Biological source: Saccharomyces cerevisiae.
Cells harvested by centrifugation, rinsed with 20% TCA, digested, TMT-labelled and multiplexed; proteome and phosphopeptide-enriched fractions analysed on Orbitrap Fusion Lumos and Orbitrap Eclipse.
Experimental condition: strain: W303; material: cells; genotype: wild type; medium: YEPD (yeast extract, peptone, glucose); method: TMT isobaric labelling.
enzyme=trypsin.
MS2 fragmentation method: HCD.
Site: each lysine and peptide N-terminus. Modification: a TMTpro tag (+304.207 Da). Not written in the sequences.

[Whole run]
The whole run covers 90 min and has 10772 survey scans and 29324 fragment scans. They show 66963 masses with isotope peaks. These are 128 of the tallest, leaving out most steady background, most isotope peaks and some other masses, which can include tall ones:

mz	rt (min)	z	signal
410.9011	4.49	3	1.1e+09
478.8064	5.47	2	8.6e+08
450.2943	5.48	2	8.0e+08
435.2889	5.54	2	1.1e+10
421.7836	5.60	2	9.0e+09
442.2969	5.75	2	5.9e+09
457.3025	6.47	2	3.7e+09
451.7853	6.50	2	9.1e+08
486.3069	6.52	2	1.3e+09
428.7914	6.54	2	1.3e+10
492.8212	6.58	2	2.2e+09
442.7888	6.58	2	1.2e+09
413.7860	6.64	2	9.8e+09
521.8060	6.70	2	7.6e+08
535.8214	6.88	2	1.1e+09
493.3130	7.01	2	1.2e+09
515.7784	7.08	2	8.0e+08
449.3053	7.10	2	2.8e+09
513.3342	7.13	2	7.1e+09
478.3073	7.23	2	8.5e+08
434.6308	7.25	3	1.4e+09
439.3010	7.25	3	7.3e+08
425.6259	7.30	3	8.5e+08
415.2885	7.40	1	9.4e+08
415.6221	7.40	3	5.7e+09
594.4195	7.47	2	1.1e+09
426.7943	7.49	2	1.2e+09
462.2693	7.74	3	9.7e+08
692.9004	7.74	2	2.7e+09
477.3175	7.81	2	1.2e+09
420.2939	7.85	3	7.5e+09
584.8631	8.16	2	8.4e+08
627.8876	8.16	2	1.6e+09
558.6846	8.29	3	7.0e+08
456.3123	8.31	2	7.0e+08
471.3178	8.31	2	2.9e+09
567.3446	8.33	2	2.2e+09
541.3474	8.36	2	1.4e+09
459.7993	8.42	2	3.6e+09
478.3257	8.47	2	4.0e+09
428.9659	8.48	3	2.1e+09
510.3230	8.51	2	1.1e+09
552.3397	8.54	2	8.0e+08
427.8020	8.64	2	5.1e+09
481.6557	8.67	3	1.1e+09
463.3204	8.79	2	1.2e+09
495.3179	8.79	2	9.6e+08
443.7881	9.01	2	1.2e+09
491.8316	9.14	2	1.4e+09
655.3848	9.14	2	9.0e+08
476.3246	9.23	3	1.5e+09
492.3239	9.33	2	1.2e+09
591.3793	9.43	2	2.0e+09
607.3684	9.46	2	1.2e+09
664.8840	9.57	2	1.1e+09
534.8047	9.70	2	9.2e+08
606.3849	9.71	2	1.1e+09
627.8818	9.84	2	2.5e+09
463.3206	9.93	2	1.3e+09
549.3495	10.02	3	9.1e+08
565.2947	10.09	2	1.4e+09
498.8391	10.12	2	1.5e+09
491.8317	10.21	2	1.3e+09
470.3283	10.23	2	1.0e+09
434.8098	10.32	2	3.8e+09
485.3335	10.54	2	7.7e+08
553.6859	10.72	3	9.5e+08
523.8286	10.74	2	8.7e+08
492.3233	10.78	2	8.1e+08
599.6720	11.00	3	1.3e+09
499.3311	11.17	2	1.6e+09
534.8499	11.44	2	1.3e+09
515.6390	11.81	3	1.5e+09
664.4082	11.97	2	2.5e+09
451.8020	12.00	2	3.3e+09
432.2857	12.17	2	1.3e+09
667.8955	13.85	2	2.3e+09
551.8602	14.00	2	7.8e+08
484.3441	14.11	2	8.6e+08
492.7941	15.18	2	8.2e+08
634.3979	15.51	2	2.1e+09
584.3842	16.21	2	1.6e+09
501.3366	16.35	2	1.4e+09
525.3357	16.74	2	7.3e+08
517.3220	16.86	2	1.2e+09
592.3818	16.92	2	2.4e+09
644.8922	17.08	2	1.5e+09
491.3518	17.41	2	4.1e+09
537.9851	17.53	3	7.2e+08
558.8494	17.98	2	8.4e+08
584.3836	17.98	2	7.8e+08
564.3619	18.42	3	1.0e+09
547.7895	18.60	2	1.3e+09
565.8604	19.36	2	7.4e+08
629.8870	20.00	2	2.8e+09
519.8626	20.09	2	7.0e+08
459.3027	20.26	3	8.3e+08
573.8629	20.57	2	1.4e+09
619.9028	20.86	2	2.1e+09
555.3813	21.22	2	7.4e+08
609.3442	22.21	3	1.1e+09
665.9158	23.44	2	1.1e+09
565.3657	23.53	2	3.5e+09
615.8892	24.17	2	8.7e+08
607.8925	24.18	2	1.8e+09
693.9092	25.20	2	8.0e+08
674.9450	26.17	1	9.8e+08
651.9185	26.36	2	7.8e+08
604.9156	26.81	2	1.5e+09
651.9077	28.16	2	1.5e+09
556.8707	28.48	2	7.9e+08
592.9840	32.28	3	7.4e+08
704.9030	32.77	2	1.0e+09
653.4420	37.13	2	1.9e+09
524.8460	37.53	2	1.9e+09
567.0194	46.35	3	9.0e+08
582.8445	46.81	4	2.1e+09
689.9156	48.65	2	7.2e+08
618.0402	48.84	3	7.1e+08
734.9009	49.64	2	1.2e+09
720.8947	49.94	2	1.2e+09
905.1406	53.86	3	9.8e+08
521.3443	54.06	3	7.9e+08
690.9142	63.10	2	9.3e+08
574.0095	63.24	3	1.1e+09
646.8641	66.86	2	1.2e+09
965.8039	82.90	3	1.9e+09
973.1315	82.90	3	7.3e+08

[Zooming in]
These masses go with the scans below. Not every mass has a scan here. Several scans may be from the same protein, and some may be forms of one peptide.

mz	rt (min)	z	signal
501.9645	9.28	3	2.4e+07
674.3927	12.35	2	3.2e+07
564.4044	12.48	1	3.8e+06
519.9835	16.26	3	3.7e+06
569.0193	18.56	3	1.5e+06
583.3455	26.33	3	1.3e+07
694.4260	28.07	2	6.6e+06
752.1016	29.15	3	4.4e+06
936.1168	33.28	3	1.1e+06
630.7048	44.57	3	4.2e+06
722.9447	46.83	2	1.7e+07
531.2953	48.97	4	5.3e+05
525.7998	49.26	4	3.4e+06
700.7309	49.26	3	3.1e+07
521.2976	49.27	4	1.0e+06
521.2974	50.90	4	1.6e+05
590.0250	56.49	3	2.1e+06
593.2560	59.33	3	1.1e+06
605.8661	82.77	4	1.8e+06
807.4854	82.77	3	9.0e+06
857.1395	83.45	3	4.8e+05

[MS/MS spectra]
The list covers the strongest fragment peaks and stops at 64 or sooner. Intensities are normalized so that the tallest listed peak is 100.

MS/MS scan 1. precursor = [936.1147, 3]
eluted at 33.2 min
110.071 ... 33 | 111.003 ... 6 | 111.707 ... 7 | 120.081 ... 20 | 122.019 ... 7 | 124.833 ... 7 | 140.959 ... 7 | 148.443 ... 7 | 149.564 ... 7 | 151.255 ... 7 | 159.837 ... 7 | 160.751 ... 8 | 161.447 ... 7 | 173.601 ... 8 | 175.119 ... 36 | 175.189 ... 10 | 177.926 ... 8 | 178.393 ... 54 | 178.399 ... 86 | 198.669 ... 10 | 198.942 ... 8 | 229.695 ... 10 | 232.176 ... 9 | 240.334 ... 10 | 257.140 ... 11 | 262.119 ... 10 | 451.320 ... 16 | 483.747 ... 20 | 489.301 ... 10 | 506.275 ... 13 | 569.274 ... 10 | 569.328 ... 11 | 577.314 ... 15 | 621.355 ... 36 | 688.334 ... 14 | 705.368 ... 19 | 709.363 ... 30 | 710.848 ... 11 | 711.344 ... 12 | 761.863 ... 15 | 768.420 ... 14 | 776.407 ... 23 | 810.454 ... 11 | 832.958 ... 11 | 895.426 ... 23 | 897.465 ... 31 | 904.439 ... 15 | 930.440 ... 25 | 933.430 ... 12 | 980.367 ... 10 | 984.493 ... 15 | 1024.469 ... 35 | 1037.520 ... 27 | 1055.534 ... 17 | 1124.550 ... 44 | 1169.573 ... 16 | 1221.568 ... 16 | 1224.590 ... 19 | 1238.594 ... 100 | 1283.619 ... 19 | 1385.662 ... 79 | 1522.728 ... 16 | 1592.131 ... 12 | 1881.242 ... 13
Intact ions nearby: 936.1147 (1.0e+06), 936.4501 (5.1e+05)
Assigned peaks: 175.119 y_1 | 506.275 y_4 | 577.314 y_5 | 705.368 y_6 | 776.407 y_7 | 1037.520 y_9 | 1124.550 y_10 | 1238.594 y_11 | 1385.662 y_12 | 1522.728 y_13 | 761.863 y_13^2 | 621.355 b_3 | 768.420 b_4 | 897.465 b_5 | 984.493 b_6 | 1055.534 b_7 | 1169.573 b_8 | 1283.619 b_9 | 710.848 b_10^2 | 1221.568 y_11-NH3 | 489.301 b_2-H2O | 933.430 b_14-NH3^2 | 262.119 int NF | 110.071 H immonium | 120.081 F immonium | 711.344 b_10^2 13C
Best hit: TTNFESANNHFNSNFAQASMLR as its M+1 isotope, 0.99

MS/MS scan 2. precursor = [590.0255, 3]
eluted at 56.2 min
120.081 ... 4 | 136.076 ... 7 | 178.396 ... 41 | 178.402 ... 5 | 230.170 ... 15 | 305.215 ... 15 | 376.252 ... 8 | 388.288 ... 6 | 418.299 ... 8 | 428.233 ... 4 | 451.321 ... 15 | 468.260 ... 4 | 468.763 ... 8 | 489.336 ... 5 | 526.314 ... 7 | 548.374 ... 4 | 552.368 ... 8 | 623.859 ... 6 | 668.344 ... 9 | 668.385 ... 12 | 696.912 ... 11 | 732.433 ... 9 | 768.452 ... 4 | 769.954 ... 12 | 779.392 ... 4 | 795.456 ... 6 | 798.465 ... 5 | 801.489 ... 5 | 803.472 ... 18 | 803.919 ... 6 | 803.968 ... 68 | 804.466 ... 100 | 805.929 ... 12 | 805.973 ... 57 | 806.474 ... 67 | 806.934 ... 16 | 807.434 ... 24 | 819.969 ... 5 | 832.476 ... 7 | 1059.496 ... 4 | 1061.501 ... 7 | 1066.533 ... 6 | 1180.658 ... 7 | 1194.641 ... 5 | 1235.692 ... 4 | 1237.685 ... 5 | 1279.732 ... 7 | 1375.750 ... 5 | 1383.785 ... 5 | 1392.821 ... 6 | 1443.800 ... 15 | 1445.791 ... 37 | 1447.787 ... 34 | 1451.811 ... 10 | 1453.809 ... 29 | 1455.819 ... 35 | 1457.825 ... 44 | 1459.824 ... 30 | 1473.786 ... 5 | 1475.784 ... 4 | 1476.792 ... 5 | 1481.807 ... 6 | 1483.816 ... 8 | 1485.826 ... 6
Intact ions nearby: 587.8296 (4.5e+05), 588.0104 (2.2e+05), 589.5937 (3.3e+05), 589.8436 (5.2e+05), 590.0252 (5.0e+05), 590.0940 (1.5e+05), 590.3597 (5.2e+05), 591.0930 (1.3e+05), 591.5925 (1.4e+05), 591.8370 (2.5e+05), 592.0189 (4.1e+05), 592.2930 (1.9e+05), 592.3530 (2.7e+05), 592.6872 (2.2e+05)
Assigned peaks: -
Best hit: no confident match

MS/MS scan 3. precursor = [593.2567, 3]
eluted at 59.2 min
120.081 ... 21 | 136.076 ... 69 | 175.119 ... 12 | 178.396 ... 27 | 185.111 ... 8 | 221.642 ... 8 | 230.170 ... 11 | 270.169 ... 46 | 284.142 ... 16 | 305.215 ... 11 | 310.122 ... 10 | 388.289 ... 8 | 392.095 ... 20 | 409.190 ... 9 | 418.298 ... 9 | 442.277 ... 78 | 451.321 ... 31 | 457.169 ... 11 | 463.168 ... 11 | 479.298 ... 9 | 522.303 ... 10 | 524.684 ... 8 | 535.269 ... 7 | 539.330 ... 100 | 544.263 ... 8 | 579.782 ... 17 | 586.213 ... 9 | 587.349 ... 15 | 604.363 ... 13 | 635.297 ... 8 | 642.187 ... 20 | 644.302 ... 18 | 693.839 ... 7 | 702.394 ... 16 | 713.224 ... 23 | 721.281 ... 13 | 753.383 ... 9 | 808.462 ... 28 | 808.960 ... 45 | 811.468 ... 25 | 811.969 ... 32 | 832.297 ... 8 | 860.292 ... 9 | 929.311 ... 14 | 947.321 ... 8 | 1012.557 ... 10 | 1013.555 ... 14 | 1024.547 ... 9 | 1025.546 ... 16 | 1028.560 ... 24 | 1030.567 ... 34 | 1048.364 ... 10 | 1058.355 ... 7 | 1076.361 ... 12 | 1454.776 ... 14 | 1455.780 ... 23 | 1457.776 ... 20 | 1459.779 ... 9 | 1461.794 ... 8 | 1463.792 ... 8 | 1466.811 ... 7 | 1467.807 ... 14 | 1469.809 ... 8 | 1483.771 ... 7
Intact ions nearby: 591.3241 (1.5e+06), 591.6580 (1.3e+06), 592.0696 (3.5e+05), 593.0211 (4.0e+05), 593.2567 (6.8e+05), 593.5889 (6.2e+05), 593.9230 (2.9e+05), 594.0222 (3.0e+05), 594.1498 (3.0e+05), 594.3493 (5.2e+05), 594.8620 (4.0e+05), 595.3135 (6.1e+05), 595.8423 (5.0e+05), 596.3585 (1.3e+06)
Assigned peaks: -
Best hit: unassigned

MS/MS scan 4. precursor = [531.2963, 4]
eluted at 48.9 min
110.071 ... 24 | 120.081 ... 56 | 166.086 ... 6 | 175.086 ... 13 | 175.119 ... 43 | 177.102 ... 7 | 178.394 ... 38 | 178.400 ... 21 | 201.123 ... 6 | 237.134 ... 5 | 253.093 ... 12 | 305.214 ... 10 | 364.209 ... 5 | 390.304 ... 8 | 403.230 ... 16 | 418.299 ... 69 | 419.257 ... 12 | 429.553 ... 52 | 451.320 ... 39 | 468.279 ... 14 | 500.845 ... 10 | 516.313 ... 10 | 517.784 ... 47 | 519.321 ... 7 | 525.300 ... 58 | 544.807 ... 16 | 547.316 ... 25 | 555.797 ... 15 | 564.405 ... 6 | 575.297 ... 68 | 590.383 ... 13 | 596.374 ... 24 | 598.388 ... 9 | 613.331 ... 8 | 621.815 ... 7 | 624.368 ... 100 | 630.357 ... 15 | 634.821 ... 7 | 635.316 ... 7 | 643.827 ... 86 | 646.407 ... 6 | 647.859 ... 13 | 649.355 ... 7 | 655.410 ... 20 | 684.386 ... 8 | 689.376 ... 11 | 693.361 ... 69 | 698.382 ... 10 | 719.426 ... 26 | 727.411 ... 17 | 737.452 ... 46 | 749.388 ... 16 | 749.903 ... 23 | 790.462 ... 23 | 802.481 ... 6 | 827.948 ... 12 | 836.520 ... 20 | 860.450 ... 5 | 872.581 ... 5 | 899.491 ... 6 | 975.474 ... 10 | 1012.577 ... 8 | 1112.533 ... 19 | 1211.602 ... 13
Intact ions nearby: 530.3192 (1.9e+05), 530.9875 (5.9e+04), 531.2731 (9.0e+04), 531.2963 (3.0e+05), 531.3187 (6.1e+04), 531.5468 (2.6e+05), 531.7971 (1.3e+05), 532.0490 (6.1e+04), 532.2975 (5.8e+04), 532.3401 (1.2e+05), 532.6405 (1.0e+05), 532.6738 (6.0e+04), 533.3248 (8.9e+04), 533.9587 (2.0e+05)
Assigned peaks: 175.119 y_1 | 403.230 y_3 | 516.313 y_4 | 630.357 y_5 | 727.411 y_6 | 364.209 y_6^2 | 899.491 y_8 | 1012.577 y_9 | 575.297 y_10^2 | 643.827 y_11^2 | 429.553 y_11^3 | 693.361 y_12^2 | 749.903 y_13^2 | 827.948 y_15^2 | 468.279 b_1 | 525.300 b_2 | 624.368 b_3 | 737.452 b_4 | 836.520 b_5 | 555.797 b_7^2 | 647.859 b_9^2 | 698.382 b_10^2 | 613.331 y_5-NH3 | 634.821 y_11-H2O^2 | 635.316 y_11-NH3^2 | 689.376 b_10-H2O^2 | 596.374 a_3 | 237.134 int VH | 110.071 H immonium | 305.214 intact tag
Best hit: YGVIVHDIATPNLIDR with a sodium ion in place of a proton (+21.982 Da); the site is not settled, 0.90

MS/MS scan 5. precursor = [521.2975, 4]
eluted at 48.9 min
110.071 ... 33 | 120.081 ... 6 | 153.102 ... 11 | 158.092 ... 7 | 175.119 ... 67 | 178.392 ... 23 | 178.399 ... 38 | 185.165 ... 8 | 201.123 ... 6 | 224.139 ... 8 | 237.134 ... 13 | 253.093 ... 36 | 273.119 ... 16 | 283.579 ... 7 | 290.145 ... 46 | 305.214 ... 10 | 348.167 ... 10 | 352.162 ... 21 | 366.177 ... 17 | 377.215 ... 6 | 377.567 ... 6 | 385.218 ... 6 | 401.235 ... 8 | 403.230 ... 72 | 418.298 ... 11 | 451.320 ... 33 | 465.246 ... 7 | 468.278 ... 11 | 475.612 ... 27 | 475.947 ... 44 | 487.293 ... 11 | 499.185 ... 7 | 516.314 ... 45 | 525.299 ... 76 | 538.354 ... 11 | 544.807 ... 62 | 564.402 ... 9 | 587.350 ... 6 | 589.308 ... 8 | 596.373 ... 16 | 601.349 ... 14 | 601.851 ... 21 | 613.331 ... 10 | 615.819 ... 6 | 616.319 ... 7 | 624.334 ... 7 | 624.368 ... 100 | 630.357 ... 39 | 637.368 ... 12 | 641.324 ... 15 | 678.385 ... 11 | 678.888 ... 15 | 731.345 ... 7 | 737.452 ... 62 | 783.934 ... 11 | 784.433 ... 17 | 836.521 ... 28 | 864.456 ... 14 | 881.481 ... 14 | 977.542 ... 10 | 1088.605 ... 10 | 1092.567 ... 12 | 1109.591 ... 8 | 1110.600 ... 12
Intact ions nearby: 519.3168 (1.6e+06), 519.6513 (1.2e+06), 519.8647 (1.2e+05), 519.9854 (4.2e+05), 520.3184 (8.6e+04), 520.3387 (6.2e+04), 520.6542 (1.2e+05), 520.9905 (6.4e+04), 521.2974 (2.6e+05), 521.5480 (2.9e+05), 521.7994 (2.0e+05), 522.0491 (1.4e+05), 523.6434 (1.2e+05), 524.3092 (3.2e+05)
Relative to scan 4, the neutral mass is about 40.00 Da lighter. The peaks in common include that scan's b_2, b_3, b_4, b_5, y_1, y_3, y_4 and y_5. Moved by the same mass, divided by the ion's charge: scan 4's b_10^2 to 678.385.
Assigned peaks: 175.119 y_1 | 290.145 y_2 | 403.230 y_3 | 516.314 y_4 | 630.357 y_5 | 881.481 y_8 | 1109.591 y_10 | 468.278 b_1 | 525.299 b_2 | 624.368 b_3 | 737.452 b_4 | 836.521 b_5 | 487.293 b_6^2 | 1088.605 b_7 | 544.807 b_7^2 | 601.349 b_8^2 | 678.385 b_10^2 | 783.934 b_12^2 | 158.092 y_1-NH3 | 273.119 y_2-NH3 | 385.218 y_3-H2O | 613.331 y_5-NH3 | 864.456 y_8-NH3 | 977.542 y_9-NH3 | 1092.567 y_10-NH3 | 596.373 a_3 | 237.134 int VH | 253.093 int HD | 352.162 int VHD | 366.177 int HDI | 465.246 int IVHD | 110.071 H immonium | 305.214 intact tag | 601.851 b_8^2 13C | 678.888 b_10^2 13C | 784.433 b_12^2 13C
Best hit: YGVIVHDIAT(-h2o)PNLIDR, 0.85

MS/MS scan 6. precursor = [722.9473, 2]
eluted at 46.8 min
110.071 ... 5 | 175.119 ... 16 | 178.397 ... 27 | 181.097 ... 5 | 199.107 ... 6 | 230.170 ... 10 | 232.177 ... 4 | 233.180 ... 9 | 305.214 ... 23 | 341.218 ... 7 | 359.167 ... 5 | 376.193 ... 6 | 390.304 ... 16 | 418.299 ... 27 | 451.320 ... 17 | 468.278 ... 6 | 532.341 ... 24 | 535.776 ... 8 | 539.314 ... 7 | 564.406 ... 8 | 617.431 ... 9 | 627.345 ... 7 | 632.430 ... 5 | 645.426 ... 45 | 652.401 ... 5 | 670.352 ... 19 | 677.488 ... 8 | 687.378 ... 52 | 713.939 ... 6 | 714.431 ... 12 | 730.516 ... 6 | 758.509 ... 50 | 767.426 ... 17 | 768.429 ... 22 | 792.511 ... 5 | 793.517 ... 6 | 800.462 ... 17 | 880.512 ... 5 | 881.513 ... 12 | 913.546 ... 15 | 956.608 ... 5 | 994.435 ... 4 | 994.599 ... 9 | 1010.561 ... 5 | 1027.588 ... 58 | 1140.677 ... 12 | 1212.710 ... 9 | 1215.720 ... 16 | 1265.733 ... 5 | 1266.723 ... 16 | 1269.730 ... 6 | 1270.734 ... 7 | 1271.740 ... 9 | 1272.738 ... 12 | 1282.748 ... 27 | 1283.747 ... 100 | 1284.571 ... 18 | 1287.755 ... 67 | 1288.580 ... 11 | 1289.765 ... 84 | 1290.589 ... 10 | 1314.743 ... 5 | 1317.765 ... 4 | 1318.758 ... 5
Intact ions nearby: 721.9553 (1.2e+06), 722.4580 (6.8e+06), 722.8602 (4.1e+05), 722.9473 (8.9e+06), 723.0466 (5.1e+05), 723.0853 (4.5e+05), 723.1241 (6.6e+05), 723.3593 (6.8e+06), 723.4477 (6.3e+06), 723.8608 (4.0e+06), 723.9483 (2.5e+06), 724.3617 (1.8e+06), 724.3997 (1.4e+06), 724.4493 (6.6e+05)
Assigned peaks: 175.119 y_1 | 376.193 y_3 | 687.378 y_6 | 800.462 y_7 | 913.546 y_8 | 1027.588 y_9 | 418.299 b_1 | 532.341 b_2 | 645.426 b_3 | 758.509 b_4 | 956.608 b_6 | 359.167 y_3-NH3 | 670.352 y_6-NH3 | 1010.561 y_9-NH3 | 390.304 a_1 | 617.431 a_3 | 730.516 a_4 | 713.939 p-H2O^2 | 714.431 p-NH3^2 | 341.218 int NLI | 305.214 intact tag
Best hit: INLIPTISNR, 0.99

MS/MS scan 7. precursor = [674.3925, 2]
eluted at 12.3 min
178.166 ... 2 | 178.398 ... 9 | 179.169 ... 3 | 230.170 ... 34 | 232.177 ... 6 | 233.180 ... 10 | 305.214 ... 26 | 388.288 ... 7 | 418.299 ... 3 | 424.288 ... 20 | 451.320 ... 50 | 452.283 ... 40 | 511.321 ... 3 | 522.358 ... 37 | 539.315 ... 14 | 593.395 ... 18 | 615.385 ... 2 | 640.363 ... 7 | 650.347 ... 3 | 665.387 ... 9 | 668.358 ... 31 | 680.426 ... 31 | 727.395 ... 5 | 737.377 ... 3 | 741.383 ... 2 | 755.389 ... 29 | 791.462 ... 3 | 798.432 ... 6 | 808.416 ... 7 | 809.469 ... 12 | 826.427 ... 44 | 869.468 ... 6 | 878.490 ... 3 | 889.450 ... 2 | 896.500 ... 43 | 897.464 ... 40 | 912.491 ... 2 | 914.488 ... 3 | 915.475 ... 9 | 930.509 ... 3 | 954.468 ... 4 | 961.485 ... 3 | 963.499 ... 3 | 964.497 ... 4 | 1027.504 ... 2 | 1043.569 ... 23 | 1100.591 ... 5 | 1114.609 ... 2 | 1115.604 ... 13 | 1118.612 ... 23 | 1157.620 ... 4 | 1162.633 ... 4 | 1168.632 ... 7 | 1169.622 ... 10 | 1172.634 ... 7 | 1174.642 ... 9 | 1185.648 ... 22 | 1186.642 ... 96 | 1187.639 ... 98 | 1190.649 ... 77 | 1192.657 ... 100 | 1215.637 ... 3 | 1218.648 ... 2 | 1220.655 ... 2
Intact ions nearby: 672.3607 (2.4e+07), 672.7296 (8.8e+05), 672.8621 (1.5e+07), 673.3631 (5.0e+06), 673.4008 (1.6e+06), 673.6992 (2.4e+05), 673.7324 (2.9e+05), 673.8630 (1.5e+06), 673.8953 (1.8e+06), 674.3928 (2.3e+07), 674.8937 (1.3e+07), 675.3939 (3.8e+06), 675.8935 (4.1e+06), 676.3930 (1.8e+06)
Assigned peaks: 451.320 y_1 | 522.358 y_2 | 593.395 y_3 | 680.426 y_4 | 809.469 y_5 | 896.500 y_6 | 452.283 b_1 | 539.315 b_2 | 668.358 b_3 | 755.389 b_4 | 826.427 b_5 | 897.464 b_6 | 791.462 y_5-H2O | 878.490 y_6-H2O | 650.347 b_3-H2O | 737.377 b_4-H2O | 808.416 b_5-H2O | 424.288 a_1 | 511.321 a_2 | 640.363 a_3 | 727.395 a_4 | 798.432 a_5 | 869.468 a_6 | 665.387 p-H2O^2 | 305.214 intact tag
Best hit: FSESAAK, 0.95

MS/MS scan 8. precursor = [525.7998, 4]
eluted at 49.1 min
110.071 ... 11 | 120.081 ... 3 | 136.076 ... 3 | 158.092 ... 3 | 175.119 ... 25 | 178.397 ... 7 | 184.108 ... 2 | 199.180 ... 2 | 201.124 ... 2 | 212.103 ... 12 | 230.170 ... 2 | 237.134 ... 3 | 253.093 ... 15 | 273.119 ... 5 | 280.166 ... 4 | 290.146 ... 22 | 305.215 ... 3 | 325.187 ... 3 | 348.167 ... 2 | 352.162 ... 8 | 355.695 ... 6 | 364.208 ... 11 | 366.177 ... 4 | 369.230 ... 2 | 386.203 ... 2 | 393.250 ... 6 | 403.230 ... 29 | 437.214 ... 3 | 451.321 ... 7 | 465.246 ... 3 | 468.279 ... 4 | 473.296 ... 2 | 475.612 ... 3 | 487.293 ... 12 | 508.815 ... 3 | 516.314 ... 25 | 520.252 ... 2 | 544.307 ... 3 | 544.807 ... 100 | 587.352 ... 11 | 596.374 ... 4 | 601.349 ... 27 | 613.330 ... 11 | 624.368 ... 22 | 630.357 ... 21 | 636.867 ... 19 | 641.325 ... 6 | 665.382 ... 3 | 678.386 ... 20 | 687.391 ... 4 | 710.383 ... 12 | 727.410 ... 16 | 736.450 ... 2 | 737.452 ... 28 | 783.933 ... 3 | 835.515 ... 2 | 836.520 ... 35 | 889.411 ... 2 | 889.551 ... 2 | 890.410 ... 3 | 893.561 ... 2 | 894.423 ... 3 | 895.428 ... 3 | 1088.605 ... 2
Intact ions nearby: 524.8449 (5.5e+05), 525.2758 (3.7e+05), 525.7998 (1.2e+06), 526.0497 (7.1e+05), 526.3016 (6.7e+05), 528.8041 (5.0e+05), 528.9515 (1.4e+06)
Compared with scan 5, the neutral mass is about 18.01 Da heavier. Recurring here: that scan's b_7, b_7^2, b_8^2, y_1, y_2, y_3, y_4 and y_5. Shifted by that mass, divided by the ion's charge: scan 5's b_10^2 to 687.391.
Assigned peaks: 175.119 y_1 | 290.146 y_2 | 403.230 y_3 | 516.314 y_4 | 630.357 y_5 | 727.410 y_6 | 364.208 y_6^2 | 468.279 b_1 | 624.368 b_3 | 737.452 b_4 | 836.520 b_5 | 487.293 b_6^2 | 1088.605 b_7 | 544.807 b_7^2 | 601.349 b_8^2 | 636.867 b_9^2 | 687.391 b_10^2 | 158.092 y_1-NH3 | 273.119 y_2-NH3 | 386.203 y_3-NH3 | 613.330 y_5-NH3 | 710.383 y_6-NH3 | 355.695 y_6-NH3^2 | 678.386 b_10-H2O^2 | 783.933 b_12-H2O^2 | 596.374 a_3 | 184.108 int PN-CO | 212.103 int PN | 237.134 int VH | 253.093 int HD | 325.187 int PNL | 352.162 int VHD | 366.177 int HDI | 437.214 int HDIA | 465.246 int IVHD | 110.071 H immonium | 136.076 Y immonium | 305.215 intact tag
Best hit: YGVIVHDIATPNLIDR, 0.99

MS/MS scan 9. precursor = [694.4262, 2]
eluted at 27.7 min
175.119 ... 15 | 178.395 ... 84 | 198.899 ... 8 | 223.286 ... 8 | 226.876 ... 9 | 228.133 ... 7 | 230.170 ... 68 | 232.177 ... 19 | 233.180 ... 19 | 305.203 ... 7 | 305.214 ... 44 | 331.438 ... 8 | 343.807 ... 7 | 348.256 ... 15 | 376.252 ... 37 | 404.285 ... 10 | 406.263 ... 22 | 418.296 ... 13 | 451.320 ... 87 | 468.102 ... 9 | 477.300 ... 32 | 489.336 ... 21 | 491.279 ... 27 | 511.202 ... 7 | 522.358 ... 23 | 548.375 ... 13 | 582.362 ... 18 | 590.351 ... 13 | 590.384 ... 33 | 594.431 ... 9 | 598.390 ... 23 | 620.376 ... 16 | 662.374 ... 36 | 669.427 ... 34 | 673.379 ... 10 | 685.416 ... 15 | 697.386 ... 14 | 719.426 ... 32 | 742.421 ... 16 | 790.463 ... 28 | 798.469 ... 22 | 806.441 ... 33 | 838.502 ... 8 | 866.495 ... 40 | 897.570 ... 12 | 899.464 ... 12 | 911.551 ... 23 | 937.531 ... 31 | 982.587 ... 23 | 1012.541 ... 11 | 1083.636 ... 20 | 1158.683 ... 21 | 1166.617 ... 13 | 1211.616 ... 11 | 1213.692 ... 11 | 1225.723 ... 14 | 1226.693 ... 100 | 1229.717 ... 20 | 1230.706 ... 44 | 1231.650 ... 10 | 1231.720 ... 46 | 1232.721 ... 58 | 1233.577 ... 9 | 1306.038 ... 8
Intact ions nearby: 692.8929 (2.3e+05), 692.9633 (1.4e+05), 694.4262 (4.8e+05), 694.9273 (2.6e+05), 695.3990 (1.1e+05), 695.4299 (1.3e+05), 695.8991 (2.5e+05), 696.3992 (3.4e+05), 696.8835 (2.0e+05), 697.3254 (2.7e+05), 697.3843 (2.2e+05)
Assigned peaks: 451.320 y_1 | 522.358 y_2 | 669.427 y_3 | 798.469 y_4 | 911.551 y_5 | 982.587 y_6 | 406.263 b_1 | 477.300 b_2 | 590.384 b_3 | 719.426 b_4 | 866.495 b_5 | 937.531 b_6 | 838.502 a_5 | 685.416 p-H2O^2 | 305.214 intact tag
Best hit: TALEFAK, 0.99

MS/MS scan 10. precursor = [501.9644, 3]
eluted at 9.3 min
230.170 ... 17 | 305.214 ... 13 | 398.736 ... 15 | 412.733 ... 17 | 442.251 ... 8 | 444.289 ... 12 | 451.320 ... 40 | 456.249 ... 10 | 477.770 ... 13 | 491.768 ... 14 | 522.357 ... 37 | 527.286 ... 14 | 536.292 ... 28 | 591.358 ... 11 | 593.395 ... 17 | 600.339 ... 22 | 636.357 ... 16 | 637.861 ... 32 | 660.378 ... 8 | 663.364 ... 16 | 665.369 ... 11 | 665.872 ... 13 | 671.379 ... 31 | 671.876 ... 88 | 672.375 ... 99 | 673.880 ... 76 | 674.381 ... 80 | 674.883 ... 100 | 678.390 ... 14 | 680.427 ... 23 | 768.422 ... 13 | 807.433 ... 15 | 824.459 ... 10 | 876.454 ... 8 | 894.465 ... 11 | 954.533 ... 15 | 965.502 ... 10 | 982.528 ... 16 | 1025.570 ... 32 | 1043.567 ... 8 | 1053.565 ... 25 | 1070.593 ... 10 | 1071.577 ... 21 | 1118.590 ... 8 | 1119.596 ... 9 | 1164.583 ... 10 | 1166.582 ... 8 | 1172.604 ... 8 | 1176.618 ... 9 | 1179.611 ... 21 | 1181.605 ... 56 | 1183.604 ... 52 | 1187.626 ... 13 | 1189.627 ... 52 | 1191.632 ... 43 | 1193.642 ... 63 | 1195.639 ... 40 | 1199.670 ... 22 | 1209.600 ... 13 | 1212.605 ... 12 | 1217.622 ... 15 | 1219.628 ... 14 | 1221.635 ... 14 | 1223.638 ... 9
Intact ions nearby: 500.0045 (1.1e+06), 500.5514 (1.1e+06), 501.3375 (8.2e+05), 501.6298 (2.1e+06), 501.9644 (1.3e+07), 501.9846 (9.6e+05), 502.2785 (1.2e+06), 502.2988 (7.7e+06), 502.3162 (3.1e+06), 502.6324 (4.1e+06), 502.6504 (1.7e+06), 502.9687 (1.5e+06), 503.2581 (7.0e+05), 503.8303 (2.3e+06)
Relative to scan 7, this peptide measures about 156.10 Da heavier. Recurring here: scan 7's y_1, y_2, y_3 and y_4. Moved by the same mass: scan 7's b_3 to 824.459 (b_4 here), b_5 to 982.528 (b_6 here), b_6 to 1053.565 (b_7 here).
Assigned peaks: 451.320 y_1 | 522.357 y_2 | 593.395 y_3 | 680.427 y_4 | 1043.567 y_7 | 824.459 b_4 | 412.733 b_4^2 | 456.249 b_5^2 | 982.528 b_6 | 491.768 b_6^2 | 1053.565 b_7 | 527.286 b_7^2 | 591.358 b_2-NH3 | 678.390 b_3-NH3 | 807.433 b_4-NH3 | 894.465 b_5-NH3 | 965.502 b_6-NH3 | 954.533 a_6 | 1025.570 a_7 | 305.214 intact tag
Best hit: RFSESAAK, 0.99

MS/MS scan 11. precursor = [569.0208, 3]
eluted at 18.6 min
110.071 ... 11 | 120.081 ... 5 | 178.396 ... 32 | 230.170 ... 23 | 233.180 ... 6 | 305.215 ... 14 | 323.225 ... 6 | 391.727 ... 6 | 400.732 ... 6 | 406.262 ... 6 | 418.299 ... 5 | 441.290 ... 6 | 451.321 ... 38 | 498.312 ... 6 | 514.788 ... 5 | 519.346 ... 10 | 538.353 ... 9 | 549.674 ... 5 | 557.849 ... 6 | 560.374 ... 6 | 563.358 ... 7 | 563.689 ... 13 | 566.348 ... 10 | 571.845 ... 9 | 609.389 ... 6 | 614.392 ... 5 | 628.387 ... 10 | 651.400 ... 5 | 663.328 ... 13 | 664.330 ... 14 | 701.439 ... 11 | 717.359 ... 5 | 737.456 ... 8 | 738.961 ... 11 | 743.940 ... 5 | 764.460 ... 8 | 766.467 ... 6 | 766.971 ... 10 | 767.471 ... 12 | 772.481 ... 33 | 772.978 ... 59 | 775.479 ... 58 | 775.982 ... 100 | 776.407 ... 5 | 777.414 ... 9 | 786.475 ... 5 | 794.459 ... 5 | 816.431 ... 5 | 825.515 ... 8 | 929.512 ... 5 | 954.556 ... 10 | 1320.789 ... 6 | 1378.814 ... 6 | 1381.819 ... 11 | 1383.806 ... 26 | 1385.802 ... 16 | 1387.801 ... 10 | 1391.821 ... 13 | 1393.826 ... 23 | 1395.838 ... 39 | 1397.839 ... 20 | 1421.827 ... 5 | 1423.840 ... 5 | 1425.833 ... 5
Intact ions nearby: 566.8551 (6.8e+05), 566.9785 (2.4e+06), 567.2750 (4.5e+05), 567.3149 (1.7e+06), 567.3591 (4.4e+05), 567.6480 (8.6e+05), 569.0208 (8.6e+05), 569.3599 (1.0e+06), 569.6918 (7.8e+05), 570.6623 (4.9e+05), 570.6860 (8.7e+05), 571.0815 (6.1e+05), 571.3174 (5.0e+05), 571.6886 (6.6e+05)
Assigned peaks: -
Best hit: no confident match

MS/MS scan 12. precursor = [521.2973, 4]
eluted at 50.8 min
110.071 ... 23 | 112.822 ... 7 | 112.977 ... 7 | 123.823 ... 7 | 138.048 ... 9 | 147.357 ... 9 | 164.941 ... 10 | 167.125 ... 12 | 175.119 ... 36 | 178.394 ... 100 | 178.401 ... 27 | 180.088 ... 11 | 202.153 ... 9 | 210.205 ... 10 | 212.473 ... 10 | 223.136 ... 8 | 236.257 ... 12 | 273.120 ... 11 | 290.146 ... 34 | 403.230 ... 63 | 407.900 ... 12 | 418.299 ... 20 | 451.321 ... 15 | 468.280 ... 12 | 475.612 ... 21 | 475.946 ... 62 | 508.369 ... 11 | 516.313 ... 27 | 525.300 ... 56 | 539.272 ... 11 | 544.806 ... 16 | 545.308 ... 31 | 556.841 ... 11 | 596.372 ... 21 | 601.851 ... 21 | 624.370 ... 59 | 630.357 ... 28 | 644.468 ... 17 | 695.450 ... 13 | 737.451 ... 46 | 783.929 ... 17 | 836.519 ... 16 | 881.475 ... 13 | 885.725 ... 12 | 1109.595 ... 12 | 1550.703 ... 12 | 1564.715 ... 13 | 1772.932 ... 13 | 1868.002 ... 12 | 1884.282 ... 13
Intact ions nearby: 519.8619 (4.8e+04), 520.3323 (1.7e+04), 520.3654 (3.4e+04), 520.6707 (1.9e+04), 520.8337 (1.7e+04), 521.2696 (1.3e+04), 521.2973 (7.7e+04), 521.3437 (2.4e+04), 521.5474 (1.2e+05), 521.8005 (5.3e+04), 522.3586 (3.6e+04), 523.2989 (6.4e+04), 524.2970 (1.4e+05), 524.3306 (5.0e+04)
Same precursor as scan 5, but 2 min later. The peaks in common include scan 5's b_12^2, y_1, y_2, y_3, y_4, y_5, y_8 and y_10.
Assigned peaks: 175.119 y_1 | 290.146 y_2 | 403.230 y_3 | 516.313 y_4 | 630.357 y_5 | 881.475 y_8 | 1109.595 y_10 | 468.280 b_1 | 525.300 b_2 | 624.370 b_3 | 737.451 b_4 | 836.519 b_5 | 544.806 b_7^2 | 783.929 b_12^2 | 273.120 y_2-NH3 | 596.372 a_3 | 110.071 H immonium
Best hit: YGVIVHDIAT(-h2o)PNLIDR, 0.85

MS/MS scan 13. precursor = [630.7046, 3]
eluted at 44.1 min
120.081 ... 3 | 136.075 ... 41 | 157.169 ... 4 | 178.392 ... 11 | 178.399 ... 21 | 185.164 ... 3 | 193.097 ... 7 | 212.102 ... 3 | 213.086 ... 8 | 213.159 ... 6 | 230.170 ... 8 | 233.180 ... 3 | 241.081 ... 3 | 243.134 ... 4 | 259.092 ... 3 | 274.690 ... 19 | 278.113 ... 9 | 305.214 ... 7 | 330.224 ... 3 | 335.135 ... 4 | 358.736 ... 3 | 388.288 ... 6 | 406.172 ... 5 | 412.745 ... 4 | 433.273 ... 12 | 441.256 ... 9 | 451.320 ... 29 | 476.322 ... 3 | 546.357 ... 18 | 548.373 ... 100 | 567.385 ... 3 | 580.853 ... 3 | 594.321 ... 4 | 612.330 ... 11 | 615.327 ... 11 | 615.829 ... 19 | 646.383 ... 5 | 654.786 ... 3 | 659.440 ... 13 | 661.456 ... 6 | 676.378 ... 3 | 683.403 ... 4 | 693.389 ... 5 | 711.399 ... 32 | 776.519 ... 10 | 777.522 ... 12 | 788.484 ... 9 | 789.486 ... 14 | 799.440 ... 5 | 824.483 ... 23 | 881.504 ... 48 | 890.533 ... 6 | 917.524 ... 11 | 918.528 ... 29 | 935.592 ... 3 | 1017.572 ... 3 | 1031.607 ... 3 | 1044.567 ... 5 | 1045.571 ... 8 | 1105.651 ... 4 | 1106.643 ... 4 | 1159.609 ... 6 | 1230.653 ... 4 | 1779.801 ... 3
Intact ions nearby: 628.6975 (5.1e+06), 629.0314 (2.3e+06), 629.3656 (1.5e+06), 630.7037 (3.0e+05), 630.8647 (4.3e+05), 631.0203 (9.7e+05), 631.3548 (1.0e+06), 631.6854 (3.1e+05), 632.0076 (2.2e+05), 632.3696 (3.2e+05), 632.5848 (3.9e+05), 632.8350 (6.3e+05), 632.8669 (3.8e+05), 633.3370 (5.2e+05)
Assigned peaks: 451.320 y_1 | 548.373 y_2 | 274.690 y_2^2 | 661.456 y_3 | 683.403 y_10^2 | 612.330 b_3 | 711.399 b_4 | 824.483 b_5 | 881.504 b_6 | 1044.567 b_7 | 594.321 b_3-H2O | 693.389 b_4-H2O | 185.164 int VL-CO | 213.159 int VL | 278.113 int YN | 335.135 int GYN | 406.172 int GYNA | 136.075 Y immonium | 305.214 intact tag
Best hit: YGSVLGYNALPK, 0.99

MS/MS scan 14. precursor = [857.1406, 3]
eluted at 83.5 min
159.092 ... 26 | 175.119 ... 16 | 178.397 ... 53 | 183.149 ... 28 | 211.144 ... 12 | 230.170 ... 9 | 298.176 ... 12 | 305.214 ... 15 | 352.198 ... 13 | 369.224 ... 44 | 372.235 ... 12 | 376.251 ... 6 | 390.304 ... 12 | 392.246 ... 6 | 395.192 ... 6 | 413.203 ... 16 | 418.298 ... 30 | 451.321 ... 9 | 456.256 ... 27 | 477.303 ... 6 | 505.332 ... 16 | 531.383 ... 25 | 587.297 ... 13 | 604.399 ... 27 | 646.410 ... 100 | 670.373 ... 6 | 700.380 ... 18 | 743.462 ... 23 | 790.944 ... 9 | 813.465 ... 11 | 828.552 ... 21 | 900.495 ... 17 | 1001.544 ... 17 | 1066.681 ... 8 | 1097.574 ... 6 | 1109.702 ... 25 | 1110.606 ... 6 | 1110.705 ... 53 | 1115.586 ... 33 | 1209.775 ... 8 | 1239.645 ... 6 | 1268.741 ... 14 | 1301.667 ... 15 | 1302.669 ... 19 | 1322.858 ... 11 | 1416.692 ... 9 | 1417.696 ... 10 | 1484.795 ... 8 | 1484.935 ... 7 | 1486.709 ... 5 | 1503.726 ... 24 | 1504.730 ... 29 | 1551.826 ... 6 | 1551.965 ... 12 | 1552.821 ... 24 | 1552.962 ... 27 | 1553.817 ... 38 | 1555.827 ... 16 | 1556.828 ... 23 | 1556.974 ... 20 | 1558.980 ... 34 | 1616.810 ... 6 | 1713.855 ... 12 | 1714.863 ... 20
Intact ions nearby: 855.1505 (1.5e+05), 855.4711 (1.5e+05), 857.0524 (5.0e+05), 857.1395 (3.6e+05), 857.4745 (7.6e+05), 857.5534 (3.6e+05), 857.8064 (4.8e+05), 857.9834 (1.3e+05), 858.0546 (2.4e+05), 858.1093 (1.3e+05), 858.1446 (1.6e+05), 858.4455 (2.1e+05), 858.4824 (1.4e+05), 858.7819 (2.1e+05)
Assigned peaks: 175.119 y_1 | 369.224 y_3 | 456.256 y_4 | 587.297 y_5 | 700.380 y_6 | 813.465 y_7 | 900.495 y_8 | 1001.544 y_9 | 1115.586 y_10 | 1301.667 y_11 | 1416.692 y_12 | 1503.726 y_13 | 1616.810 y_14 | 1713.855 y_15 | 418.298 b_1 | 531.383 b_2 | 646.410 b_3 | 743.462 b_4 | 1066.681 b_7 | 1268.741 b_9 | 352.198 y_3-NH3 | 1097.574 y_10-H2O | 1486.709 y_13-NH3 | 1551.826 b_11-NH3 | 390.304 a_1 | 183.149 int PL-CO | 211.144 int PL | 298.176 int PIS | 413.203 int PISD | 159.092 W immonium | 305.214 intact tag | 1302.669 y_11 13C | 1417.696 y_12 13C | 1504.730 y_13 13C | 1714.863 y_15 13C
Best hit: LIDPLPISDWNTSLLMSPPR, 0.99

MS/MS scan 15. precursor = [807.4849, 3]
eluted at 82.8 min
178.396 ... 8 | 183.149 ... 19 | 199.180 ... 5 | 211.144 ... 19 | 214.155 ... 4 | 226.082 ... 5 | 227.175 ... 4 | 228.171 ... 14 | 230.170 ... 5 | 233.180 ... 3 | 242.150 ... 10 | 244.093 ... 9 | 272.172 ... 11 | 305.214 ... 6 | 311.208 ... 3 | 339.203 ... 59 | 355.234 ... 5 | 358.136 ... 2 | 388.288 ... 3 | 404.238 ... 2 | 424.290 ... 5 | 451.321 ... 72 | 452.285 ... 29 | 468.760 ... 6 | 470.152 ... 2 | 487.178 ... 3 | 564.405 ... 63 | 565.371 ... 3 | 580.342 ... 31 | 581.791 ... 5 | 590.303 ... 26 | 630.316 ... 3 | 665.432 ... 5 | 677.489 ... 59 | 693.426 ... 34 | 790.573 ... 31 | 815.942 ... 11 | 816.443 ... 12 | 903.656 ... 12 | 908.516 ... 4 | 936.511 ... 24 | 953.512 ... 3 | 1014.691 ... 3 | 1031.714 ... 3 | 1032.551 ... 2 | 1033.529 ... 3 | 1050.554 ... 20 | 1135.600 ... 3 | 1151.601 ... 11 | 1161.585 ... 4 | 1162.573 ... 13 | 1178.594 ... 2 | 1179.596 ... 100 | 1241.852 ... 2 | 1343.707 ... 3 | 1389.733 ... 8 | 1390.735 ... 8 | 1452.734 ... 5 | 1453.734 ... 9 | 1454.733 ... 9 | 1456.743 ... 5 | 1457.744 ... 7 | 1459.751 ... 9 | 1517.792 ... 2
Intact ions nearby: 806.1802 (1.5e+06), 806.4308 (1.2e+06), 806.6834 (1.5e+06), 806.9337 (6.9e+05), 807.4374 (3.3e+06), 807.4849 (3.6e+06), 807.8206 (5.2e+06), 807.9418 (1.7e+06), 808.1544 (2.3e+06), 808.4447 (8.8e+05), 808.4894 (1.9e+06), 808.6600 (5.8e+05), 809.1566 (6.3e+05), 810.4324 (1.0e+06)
Assigned peaks: 451.321 y_1 | 564.405 y_2 | 677.489 y_3 | 790.573 y_4 | 903.656 y_5 | 1031.714 y_6 | 1241.852 y_8 | 452.285 b_1 | 580.342 b_2 | 693.426 b_3 | 936.511 b_5 | 1050.554 b_6 | 1179.596 b_7 | 1389.733 b_9 | 1517.792 b_10 | 1014.691 y_6-NH3 | 1032.551 b_6-H2O | 1033.529 b_6-NH3 | 1161.585 b_7-H2O | 1162.573 b_7-NH3 | 424.290 a_1 | 665.432 a_3 | 908.516 a_5 | 1151.601 a_7 | 183.149 int PL-CO | 199.180 int LI-CO | 211.144 int PL | 214.155 int QI-CO | 226.082 int NE-H2O | 227.175 int LI | 242.150 int QI | 244.093 int NE | 339.203 int PLQ | 355.234 int LQL | 358.136 int NEN | 487.178 int NENE | 565.371 int PLQLI | 305.214 intact tag | 1390.735 b_9 13C
Best hit: FQINENEPLQLIILK, 0.99

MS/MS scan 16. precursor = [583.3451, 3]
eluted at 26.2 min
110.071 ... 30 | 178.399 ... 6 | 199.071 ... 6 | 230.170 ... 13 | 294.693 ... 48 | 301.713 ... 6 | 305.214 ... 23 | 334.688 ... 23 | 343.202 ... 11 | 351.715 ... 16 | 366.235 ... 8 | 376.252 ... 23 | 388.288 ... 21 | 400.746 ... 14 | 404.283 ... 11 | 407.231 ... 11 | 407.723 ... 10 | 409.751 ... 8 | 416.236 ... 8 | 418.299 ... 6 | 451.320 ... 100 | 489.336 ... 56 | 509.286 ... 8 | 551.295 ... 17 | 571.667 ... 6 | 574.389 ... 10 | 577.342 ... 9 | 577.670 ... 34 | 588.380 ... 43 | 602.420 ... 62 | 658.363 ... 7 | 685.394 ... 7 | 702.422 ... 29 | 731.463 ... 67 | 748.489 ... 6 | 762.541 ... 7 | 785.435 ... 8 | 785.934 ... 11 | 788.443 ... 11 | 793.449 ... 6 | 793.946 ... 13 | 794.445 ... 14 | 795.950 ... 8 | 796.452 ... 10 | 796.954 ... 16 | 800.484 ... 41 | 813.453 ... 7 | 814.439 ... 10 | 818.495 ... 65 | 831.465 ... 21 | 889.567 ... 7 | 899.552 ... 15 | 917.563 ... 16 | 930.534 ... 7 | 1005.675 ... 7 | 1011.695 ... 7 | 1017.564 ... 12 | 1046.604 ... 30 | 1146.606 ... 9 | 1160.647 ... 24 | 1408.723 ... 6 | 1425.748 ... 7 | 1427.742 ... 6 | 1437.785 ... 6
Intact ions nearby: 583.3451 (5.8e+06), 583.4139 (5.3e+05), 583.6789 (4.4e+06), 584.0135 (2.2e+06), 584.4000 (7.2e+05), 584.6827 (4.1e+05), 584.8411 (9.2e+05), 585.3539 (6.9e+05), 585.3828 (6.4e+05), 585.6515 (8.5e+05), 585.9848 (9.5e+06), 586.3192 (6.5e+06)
Assigned peaks: 451.320 y_1 | 588.380 y_2 | 294.693 y_2^2 | 702.422 y_3 | 351.715 y_3^2 | 831.465 y_4 | 416.236 y_4^2 | 930.534 y_5 | 1017.564 y_6 | 509.286 y_6^2 | 1146.606 y_7 | 376.252 b_1 | 489.336 b_2 | 602.420 b_3 | 731.463 b_4 | 818.495 b_5 | 917.563 b_6 | 1046.604 b_7 | 1160.647 b_8 | 685.394 y_3-NH3 | 343.202 y_3-NH3^2 | 813.453 y_4-H2O | 814.439 y_4-NH3 | 407.231 y_4-H2O^2 | 407.723 y_4-NH3^2 | 800.484 b_5-H2O | 899.552 b_6-H2O | 889.567 a_6 | 577.342 p-H2O^3 | 577.670 p-NH3^3 | 110.071 H immonium | 305.214 intact tag
Best hit: ALLESVENHK, 0.99

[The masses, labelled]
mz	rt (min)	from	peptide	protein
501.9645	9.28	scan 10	RFSESAAK	LSO2
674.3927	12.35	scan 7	FSESAAK	LSO2
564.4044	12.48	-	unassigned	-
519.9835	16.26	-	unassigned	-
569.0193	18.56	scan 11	unassigned	-
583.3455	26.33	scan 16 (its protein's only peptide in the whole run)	ALLESVENHK	YJL055W (rests on one peptide)
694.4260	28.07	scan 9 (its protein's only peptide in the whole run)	TALEFAK	IMD3 (rests on one peptide)
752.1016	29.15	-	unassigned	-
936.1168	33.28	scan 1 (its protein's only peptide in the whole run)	TTNFESANNHFNSNFAQASMLR as its M+1 isotope	MSA2 (rests on one peptide)
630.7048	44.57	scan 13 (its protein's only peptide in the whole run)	YGSVLGYNALPK	PDS1 (rests on one peptide)
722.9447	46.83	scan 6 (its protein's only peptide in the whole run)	INLIPTISNR	PIB2 (rests on one peptide)
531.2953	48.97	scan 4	YGVIVHDIATPNLIDR, carrying a sodium ion in place of a proton (+21.982 Da) at an undetermined site	PSA1
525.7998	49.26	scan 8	YGVIVHDIATPNLIDR	PSA1
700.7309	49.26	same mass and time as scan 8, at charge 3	YGVIVHDIATPNLIDR	PSA1
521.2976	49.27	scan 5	YGVIVHDIAT(-h2o)PNLIDR	PSA1
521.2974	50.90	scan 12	YGVIVHDIAT(-h2o)PNLIDR	PSA1
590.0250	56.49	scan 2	unassigned	-
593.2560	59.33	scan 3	unassigned	-
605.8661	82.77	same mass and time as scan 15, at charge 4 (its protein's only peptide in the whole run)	FQINENEPLQLIILK	RCN1 (rests on one peptide)
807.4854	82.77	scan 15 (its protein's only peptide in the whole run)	FQINENEPLQLIILK	RCN1 (rests on one peptide)
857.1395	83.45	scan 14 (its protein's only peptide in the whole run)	LIDPLPISDWNTSLLMSPPR	MSA2 (rests on one peptide)

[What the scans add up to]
- Scans 1 and 14: 2 peptides of Putative transcriptional activator MSA2 (MSA2, P36157). These scans cover residues 248-289 of its 363 residues.
- Scans 7 and 10: 2 peptides of Protein LSO2 (LSO2, Q3E772). These scans cover residues 4-11 of its 92 residues.